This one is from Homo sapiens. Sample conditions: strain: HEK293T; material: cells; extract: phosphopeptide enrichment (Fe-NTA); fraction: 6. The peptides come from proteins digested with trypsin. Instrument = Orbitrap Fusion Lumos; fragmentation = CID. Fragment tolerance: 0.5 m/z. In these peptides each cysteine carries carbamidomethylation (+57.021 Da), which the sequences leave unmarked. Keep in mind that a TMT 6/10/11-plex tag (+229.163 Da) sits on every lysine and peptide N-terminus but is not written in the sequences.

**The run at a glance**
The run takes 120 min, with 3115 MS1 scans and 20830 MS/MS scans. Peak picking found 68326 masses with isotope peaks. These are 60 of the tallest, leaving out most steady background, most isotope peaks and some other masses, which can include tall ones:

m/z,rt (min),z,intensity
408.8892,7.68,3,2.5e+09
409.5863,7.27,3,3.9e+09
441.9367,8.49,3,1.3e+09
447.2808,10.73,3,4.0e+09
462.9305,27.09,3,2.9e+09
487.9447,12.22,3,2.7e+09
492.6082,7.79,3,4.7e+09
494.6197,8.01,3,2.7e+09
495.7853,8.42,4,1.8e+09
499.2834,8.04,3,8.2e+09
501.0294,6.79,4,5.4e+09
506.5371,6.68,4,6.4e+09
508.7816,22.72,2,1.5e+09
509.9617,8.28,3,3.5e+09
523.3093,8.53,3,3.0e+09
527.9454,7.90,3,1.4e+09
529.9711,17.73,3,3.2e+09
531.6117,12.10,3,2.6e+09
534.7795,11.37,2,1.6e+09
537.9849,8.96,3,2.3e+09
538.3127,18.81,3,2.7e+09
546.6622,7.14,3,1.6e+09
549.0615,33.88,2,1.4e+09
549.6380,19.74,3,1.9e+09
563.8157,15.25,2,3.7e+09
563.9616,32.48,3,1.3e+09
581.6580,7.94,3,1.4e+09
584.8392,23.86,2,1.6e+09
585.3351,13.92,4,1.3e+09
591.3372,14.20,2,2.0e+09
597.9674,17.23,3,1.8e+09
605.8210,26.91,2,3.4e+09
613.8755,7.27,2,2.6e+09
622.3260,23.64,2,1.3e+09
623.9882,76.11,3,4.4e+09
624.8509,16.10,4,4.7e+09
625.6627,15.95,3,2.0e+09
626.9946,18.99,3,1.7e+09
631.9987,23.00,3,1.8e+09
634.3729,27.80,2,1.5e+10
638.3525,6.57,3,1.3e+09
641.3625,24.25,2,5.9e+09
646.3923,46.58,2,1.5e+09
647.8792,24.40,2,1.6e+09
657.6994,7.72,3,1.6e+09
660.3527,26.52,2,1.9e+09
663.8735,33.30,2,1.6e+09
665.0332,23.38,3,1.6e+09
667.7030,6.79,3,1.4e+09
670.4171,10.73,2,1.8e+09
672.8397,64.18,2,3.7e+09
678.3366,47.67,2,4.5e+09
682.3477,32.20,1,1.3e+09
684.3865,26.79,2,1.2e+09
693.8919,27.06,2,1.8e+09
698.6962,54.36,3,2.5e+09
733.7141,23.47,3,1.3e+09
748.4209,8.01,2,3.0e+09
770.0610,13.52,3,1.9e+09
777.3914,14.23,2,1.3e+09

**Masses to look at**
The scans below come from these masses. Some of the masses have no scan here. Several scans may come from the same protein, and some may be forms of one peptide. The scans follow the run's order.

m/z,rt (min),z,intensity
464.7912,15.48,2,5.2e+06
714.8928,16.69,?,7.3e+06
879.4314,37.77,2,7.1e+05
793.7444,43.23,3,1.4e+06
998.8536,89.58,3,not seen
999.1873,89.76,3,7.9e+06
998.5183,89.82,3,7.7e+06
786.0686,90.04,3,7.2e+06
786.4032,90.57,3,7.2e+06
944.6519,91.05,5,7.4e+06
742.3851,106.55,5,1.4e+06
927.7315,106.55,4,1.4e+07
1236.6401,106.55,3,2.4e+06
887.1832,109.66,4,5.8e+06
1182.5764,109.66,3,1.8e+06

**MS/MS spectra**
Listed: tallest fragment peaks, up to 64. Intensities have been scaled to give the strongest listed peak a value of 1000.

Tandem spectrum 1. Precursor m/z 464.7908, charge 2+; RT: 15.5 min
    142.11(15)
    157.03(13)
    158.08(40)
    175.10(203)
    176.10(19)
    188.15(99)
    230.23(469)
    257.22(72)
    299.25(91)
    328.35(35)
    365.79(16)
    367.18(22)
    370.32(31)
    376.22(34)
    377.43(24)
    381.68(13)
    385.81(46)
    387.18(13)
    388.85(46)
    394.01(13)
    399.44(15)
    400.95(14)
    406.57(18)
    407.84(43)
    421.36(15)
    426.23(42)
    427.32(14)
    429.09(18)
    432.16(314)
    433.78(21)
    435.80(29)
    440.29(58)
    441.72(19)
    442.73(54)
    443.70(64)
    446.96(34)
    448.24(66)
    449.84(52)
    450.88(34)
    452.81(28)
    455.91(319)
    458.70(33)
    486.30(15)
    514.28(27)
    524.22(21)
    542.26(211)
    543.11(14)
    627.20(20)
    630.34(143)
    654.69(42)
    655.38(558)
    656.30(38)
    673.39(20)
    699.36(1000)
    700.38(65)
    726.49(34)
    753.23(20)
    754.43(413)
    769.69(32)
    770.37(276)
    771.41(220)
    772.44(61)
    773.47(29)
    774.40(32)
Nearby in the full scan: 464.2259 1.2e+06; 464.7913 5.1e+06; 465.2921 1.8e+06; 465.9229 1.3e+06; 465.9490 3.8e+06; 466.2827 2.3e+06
Proposed peptide: no peptide assigned

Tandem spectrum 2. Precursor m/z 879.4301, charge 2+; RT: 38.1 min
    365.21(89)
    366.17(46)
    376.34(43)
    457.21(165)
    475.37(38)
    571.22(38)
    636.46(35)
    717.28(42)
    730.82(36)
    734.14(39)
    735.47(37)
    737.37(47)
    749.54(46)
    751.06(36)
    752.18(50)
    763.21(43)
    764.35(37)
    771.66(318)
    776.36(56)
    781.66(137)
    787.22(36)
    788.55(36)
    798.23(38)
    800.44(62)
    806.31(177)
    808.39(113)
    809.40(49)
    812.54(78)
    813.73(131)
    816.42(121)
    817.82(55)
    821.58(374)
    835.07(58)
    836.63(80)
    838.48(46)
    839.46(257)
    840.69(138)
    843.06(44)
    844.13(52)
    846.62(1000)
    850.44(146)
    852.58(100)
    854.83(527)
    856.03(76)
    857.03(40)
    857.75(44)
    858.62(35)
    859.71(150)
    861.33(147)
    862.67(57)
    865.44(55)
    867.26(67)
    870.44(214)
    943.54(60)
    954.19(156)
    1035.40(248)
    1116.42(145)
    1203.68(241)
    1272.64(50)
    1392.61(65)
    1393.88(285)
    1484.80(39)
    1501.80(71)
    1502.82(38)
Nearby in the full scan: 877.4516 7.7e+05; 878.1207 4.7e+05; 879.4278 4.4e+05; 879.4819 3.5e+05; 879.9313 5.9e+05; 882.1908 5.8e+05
Proposed peptide: SAS[+79.9663]PYHGFTIVNR, high, 85% or S[+79.9663]ASPYHGFTIVNR, very low, 10%
Annotated peaks, assuming the first:
1203.68	y10
870.44	prec-H2O²⁺
806.31	y7
457.21	b3-H3PO4
943.54	y8
749.54	y6
717.28	b5-H3PO4
788.55	y7-H2O
787.22	a5

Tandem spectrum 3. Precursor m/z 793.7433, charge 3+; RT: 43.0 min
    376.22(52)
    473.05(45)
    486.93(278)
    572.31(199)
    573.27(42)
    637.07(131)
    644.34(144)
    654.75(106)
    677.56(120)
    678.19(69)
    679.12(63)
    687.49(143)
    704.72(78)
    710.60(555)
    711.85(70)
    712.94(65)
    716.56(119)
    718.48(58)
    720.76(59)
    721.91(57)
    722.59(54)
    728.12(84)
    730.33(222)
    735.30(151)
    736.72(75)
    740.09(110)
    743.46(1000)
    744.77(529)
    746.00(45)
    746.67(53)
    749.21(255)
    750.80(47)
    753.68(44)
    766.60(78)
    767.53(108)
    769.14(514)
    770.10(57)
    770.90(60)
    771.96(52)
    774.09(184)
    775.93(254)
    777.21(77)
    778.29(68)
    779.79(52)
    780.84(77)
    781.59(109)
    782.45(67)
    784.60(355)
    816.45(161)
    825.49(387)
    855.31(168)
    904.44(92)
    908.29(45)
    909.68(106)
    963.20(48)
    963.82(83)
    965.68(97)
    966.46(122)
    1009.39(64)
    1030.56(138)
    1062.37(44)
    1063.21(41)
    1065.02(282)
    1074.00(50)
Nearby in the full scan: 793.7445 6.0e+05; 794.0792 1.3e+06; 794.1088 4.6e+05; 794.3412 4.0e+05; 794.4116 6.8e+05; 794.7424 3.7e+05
Proposed peptide: SAVQKPPSTGS[+79.9663]APAIESVD, low, 55% or SAVQKPPS[+79.9663]TGSAPAIESVD, very low, 20% or SAVQKPPST[+79.9663]GSAPAIESVD, very low, 15%
Annotated peaks, assuming the first:
825.49	b12²⁺
1065.02	b17-H2O²⁺
486.93	b5²⁺
730.33	y7
816.45	b12-H2O²⁺
1030.56	b16²⁺
966.46	b15²⁺
909.68	b14²⁺

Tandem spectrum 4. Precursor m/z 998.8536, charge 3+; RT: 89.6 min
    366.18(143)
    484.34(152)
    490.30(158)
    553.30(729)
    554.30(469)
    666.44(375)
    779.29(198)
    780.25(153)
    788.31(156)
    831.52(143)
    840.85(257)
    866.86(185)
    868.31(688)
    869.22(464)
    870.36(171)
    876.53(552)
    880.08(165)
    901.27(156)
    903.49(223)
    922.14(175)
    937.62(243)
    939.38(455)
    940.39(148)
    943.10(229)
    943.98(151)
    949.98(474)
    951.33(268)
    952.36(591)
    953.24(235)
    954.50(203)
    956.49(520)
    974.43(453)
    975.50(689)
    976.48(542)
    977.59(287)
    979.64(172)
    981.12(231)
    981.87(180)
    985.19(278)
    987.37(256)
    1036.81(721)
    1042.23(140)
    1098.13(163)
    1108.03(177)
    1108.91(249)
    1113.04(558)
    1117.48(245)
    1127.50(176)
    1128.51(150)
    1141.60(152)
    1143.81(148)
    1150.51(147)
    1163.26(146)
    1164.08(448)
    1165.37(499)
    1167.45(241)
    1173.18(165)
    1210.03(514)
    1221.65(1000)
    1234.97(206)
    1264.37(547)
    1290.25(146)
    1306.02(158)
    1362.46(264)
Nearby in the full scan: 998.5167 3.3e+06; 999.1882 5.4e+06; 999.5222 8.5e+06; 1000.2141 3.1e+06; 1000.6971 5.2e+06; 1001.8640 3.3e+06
Proposed peptide: DTPTSHVPSGPLSSS[+79.9663]ATSPVLLPALPR as its M+1 isotope, very low, 30% or DTPTSHVPSGPLSS[+79.9663]SATSPVLLPALPR as its M+1 isotope, very low, 20% or DTPTSHVPSGPLSSSATS[+79.9663]PVLLPALPR as its M+1 isotope, very low, 15% or DTPTSHVPSGPLS[+79.9663]SSATSPVLLPALPR as its M+1 isotope, very low, 15% or other, very low, 20%
Annotated peaks, assuming the first:
553.30	y5
975.50	y9
868.31	b6
976.48	y9 M+1
869.22	b6 M+1
666.44	y6
779.29	y7 or y15-H2O²⁺
866.86	b16-H3PO4²⁺
1108.03	b20²⁺
922.14	y18²⁺
484.34	b7²⁺
831.52	b15-H3PO4²⁺

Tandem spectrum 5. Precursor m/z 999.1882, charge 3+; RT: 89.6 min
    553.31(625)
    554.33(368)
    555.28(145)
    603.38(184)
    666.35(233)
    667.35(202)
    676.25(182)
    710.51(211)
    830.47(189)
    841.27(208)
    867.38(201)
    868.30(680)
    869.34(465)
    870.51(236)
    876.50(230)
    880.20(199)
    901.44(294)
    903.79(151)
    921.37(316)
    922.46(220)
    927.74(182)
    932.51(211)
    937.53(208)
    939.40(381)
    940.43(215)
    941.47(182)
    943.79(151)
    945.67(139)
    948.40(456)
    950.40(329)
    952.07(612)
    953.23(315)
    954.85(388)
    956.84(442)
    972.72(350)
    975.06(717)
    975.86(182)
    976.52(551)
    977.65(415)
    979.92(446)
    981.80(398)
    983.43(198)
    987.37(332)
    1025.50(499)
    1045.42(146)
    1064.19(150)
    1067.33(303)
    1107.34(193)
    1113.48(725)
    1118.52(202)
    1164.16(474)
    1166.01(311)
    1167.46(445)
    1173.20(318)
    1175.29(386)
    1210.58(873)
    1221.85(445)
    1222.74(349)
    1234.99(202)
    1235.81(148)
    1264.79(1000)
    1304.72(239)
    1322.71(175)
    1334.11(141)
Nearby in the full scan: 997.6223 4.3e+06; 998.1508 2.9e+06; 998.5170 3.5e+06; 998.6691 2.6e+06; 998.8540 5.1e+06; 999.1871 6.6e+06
Proposed peptide: DTPTSHVPSGPLSSSATS[+79.9663]PVLLPALPR as its M+2 isotope, very low, 30% or DTPTSHVPSGPLSSS[+79.9663]ATSPVLLPALPR as its M+2 isotope, very low, 10% or DTPTSHVPSGPLSS[+79.9663]SATSPVLLPALPR as its M+2 isotope, very low, 10% or DTPTSHVPSGPLS[+79.9663]SSATSPVLLPALPR as its M+2 isotope, very low, 5% or other, low, 45%
Annotated peaks, assuming the first:
868.30	b6
553.31	y5
869.34	b6 M+1
666.35	y6

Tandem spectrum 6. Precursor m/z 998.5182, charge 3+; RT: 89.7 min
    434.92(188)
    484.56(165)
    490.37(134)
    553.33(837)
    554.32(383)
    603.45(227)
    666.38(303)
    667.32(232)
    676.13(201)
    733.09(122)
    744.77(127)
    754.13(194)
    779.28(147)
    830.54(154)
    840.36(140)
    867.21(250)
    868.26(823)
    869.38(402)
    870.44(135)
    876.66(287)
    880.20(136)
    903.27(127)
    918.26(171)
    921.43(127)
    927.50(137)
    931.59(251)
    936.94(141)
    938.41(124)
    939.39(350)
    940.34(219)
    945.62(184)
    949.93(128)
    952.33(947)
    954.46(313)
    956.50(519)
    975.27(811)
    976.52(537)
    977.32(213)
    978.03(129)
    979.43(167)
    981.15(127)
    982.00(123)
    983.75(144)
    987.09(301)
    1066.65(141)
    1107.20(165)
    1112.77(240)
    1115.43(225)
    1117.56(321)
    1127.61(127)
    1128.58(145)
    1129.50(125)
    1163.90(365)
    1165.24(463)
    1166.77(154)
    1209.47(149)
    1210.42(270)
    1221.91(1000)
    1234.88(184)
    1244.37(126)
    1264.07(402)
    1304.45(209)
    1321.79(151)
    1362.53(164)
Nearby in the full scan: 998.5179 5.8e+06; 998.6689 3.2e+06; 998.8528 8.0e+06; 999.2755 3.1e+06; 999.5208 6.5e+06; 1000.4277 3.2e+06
Proposed peptide: DTPTSHVPSGPLS[+79.9663]SSATSPVLLPALPR, very low, 25% or DTPTSHVPSGPLSS[+79.9663]SATSPVLLPALPR, very low, 25% or DTPTSHVPSGPLSSSATS[+79.9663]PVLLPALPR, very low, 15% or DTPTSHVPS[+79.9663]GPLSSSATSPVLLPALPR, very low, 10% or other, very low, 25%
Annotated peaks, assuming the first:
553.33	y5
868.26	b6
869.38	b6 M+1
554.32	y5 M+1
1163.90	y11
666.38	y6
867.21	b16-H3PO4²⁺
434.92	b6²⁺
1234.88	y12
484.56	b7²⁺
1321.79	y13
779.28	y7 or y15-H2O²⁺

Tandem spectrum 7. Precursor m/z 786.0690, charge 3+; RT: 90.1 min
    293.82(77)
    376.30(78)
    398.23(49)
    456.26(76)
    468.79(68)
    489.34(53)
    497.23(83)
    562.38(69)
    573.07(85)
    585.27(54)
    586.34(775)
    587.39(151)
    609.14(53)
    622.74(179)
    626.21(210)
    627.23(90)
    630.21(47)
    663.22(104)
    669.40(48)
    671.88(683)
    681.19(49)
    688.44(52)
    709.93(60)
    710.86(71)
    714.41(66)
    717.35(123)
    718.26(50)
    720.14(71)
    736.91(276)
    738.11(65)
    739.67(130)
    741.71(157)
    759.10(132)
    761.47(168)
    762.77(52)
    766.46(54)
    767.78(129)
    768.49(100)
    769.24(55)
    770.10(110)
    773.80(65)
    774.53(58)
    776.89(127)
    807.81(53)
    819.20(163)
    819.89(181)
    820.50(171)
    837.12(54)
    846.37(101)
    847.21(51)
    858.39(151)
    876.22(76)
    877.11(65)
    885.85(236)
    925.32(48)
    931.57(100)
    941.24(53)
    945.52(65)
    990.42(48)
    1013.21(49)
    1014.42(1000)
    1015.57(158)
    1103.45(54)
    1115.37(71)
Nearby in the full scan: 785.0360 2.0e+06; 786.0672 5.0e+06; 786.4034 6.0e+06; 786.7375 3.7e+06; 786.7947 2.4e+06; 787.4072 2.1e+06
Proposed peptide: SNS[+79.9663]FIGVPNGEVEMPLK, high, 85% or S[+79.9663]NSFIGVPNGEVEMPLK, very low, 15%
Annotated peaks, assuming the first:
1014.42	b7
586.34	y3
671.88	y10²⁺
885.85	b14²⁺ or b15-H3PO4²⁺
820.50	b13²⁺
1015.57	b7 M+1
858.39	b5
587.39	y3 M+1
717.35	y4
846.37	y5
376.30	y1
945.52	y6
489.34	y2
847.21	y5 M+1
718.26	y4 M+1
925.32	b15-H2O²⁺

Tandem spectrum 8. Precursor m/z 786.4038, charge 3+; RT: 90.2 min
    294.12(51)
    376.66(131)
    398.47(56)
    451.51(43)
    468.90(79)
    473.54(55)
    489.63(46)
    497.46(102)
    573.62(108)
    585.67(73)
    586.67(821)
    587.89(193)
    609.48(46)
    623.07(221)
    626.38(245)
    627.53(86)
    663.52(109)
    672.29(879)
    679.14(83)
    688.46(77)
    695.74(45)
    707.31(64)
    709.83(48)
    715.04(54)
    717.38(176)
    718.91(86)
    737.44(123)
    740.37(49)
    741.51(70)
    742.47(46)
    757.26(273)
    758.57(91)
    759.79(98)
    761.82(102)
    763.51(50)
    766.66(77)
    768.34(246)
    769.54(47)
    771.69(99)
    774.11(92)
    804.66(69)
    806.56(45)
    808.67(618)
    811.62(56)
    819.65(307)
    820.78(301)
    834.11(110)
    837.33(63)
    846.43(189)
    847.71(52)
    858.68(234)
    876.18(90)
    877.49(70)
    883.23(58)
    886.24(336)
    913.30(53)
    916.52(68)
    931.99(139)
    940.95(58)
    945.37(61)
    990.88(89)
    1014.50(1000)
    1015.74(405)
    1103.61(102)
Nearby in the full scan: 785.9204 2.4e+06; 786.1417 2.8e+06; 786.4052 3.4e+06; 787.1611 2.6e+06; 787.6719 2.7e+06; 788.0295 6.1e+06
Proposed peptide: SNS[+79.9663]FIGVPN[+0.9840]GEVEMPLK, low, 45% or SNS[+79.9663]FIGVPNGEVEMPLK as its M+1 isotope, very low, 35% or S[+79.9663]NSFIGVPNGEVEMPLK as its M+1 isotope, very low, 5%
Annotated peaks, assuming the first:
1014.50	b7
672.29	y10²⁺
586.67	y3
886.24	b15-H3PO4²⁺ or b14²⁺
858.68	b5
846.43	y5
717.38	y4 or a4
663.52	y10-H2O²⁺
916.52	b7-H3PO4
473.54	y6²⁺
489.63	y2

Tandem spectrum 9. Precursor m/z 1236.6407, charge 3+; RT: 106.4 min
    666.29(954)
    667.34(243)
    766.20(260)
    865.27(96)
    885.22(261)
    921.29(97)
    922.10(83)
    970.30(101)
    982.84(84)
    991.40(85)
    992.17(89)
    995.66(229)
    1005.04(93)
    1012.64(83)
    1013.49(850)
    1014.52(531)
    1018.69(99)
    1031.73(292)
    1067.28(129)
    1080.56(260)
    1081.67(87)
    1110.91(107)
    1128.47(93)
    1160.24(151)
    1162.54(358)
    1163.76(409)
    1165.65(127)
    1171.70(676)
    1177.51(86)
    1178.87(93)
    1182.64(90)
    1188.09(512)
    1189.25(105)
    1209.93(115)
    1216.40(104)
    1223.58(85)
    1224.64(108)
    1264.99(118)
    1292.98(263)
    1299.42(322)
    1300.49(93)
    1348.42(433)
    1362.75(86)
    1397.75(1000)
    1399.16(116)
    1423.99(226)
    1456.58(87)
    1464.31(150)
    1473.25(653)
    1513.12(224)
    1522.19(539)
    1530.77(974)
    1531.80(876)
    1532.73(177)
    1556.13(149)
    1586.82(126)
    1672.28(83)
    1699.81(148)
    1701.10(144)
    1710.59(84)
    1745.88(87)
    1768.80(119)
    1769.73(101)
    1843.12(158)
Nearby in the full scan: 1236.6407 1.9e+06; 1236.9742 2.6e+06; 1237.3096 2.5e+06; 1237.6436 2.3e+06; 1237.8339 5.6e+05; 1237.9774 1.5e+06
Proposed peptide: HAPTYTIPLS[+79.9663]PVLS[+79.9663]PTLPAEAPTAQVPPSLPR, high, 85% or other, very low, 15%
Annotated peaks:
1530.77	y15
666.29	y6
1531.80	y15 M+1
1013.49	b7
1473.25	b26-H3PO4²⁺
1522.19	b26²⁺
1014.52	b7 M+1
1348.42	y25²⁺
1162.54	y11
1299.42	y24²⁺ or y25-H3PO4²⁺
885.22	b14-H3PO4²⁺
1080.56	b17-H2O²⁺
667.34	y6 M+1
1699.81	b13
1586.82	b12
1768.80	b14-H3PO4
1399.16	b24-H2O²⁺
1224.64	b21-H3PO4²⁺
1110.91	y21²⁺ or y22-H3PO4²⁺
1769.73	b14-H3PO4 M+1
1005.04	y19²⁺
1362.75	y13
1223.58	b9
1012.64	y20-H3PO4²⁺

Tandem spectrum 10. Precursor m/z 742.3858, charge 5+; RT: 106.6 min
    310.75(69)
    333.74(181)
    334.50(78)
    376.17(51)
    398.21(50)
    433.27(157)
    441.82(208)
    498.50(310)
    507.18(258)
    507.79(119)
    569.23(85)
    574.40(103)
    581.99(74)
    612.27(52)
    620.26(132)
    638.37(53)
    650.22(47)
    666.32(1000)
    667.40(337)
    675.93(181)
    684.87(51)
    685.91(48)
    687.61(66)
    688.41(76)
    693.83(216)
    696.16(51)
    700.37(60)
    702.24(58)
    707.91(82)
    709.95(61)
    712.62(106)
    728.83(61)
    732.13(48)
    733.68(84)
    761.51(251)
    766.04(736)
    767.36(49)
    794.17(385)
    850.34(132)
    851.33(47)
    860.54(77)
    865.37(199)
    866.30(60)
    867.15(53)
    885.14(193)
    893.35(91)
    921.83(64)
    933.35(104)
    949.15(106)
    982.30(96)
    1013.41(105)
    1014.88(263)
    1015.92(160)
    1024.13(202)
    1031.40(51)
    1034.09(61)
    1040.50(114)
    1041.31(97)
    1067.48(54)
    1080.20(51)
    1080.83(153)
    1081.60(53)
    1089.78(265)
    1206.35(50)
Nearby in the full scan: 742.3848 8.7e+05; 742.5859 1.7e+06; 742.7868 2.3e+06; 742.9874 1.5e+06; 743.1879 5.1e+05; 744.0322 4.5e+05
Proposed peptide: HAPTYTIPLS[+79.9663]PVLS[+79.9663]PTLPAEAPTAQVPPSLPR, moderate, 75% or other, very low, 25%
Annotated peaks:
666.32	y6
766.04	y15²⁺
794.17	b12²⁺
667.40	y6 M+1
498.50	b7-H2O²⁺
1089.78	b17²⁺
507.18	a3 or b7²⁺
1024.13	b16-H2O²⁺
885.14	b14-H3PO4²⁺
333.74	y6²⁺
1080.83	b17-H2O²⁺
850.34	b13²⁺
1040.50	b17-H3PO4²⁺
1013.41	b7
893.35	y8
569.23	y5
581.99	y11²⁺
921.83	y18²⁺

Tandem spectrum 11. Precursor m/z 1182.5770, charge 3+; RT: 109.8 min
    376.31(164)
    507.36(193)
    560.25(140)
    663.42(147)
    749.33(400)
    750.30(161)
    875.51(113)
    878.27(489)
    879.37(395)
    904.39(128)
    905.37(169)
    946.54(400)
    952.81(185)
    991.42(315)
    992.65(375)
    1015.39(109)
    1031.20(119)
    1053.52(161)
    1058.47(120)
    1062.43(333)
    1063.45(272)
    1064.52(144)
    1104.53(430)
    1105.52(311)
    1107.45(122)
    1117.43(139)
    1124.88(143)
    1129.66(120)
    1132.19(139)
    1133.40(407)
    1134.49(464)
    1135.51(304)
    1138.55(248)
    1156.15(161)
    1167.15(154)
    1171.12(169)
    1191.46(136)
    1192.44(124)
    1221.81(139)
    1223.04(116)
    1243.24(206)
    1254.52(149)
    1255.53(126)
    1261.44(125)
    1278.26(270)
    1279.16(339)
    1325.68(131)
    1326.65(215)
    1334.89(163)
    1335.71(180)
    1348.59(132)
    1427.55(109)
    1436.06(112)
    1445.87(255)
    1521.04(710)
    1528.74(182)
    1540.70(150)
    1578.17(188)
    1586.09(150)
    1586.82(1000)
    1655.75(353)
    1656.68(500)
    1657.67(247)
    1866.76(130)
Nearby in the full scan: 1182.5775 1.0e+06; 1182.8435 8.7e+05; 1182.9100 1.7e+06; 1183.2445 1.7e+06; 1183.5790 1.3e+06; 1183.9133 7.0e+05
Proposed peptide: SADASQDSLSSS[+79.9663]PLPLEMSSIAALENQMK, moderate, 65% or SADASQDSLSS[+79.9663]SPLPLEMSSIAALENQMK, very low, 10% or other, very low, 25%
Annotated peaks, assuming the first:
878.27	y5
1134.49	y18²⁺
1104.53	b9
1133.40	y8
749.33	y4
1655.75	b14
1062.43	y7
991.42	y6 or b8
1105.52	b9 M+1
1278.26	y21²⁺ or b23²⁺
507.36	y2
376.31	y1
1334.89	b24²⁺
750.30	y4 M+1
1586.09	b28²⁺
1221.81	y20²⁺
1191.46	b10
1325.68	b24-H2O²⁺
904.39	b7
1261.44	b11-NH3
1192.44	b10 M+1
1107.45	b19²⁺
1058.47	b19-H3PO4²⁺
1427.55	b12-H2O

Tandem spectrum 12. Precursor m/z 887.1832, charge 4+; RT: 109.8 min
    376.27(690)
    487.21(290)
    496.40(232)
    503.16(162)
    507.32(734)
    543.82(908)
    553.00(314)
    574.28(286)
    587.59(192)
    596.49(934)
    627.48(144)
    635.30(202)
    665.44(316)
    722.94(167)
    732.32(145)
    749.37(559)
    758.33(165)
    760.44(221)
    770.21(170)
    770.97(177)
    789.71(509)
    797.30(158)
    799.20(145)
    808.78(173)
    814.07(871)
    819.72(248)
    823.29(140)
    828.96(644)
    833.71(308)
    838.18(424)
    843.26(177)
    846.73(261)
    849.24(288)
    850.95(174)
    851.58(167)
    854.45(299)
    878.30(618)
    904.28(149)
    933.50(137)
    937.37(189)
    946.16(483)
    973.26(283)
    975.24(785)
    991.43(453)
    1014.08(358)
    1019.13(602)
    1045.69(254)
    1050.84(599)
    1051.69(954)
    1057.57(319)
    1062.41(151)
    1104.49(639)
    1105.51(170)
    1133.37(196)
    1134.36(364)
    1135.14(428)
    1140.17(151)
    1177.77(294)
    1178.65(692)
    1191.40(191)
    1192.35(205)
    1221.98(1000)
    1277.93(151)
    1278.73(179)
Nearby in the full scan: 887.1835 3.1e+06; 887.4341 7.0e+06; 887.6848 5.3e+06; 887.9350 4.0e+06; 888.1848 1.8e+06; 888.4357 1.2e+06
Proposed peptide: SADASQDSLSSS[+79.9663]PLPLEMSSIAALENQMK, moderate, 65% or SADASQDS[+79.9663]LSSSPLPLEMSSIAALENQMK, very low, 15% or SADAS[+79.9663]QDSLSSSPLPLEMSSIAALENQMK, very low, 10% or SADASQDSLSS[+79.9663]SPLPLEMSSIAALENQMK, very low, 5%
Annotated peaks, assuming the first:
1221.98	y20²⁺
507.32	y2
376.27	y1
1104.49	b9
878.30	y5
1050.84	y17²⁺
749.37	y4
946.16	y15²⁺
991.43	b8 or y6
1134.36	y18²⁺
574.28	b4
496.40	y6²⁺ or b8²⁺
635.30	y3
1191.40	b10
1105.51	b9 M+1
503.16	b3
1277.93	b23²⁺ or y21²⁺
1062.41	y7
904.28	b7
732.32	y4-NH3
933.50	b16²⁺

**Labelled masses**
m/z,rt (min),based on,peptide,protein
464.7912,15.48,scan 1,not assigned,-
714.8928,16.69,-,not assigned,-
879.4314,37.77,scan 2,SAS[+79.9663]PYHGFTIVNR (site uncertain),DCP1A
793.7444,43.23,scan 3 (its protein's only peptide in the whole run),SAVQKPPSTGS[+79.9663]APAIESVD (site uncertain),TXLNG (rests on one peptide)
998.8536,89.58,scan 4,DTPTSHVPSGPLSSS[+79.9663]ATSPVLLPALPR as its M+1 isotope (site uncertain),SALL1
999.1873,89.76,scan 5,DTPTSHVPSGPLSSSATS[+79.9663]PVLLPALPR as its M+2 isotope (only a guess),"SALL1, if the peptide is right"
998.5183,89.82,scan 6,DTPTSHVPSGPLS[+79.9663]SSATSPVLLPALPR (only a guess),"SALL1, if the peptide is right"
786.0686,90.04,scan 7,SNS[+79.9663]FIGVPNGEVEMPLK (site uncertain),TDRD3
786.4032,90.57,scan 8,SNS[+79.9663]FIGVPN[+0.9840]GEVEMPLK (modification uncertain),TDRD3
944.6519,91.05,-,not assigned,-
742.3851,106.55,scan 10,HAPTYTIPLS[+79.9663]PVLS[+79.9663]PTLPAEAPTAQVPPSLPR (uncertain),"DCP1A, if the peptide is right"
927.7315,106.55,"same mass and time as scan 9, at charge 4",HAPTYTIPLS[+79.9663]PVLS[+79.9663]PTLPAEAPTAQVPPSLPR,DCP1A
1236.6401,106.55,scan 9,HAPTYTIPLS[+79.9663]PVLS[+79.9663]PTLPAEAPTAQVPPSLPR,DCP1A
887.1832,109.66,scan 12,SADASQDSLSSS[+79.9663]PLPLEMSSIAALENQMK (site uncertain),SALL1
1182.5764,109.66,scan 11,SADASQDSLSSS[+79.9663]PLPLEMSSIAALENQMK (uncertain),"SALL1, if the peptide is right"

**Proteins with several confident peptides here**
- Scans 2 and 9: 2 peptides of mRNA-decapping enzyme 1A (DCP1A, Q9NPI6). These scans cover residues 60-72 and 306-337 of its 582 residues. Scan 10 may belong here too.
- Scans 4 and 12: 2 peptides of Sal-like protein 1 (SALL1, Q9NSC2). These scans cover residues 843-871 and 1102-1128 of its 1324 residues. Scans 5, 6 and 11 may belong here too.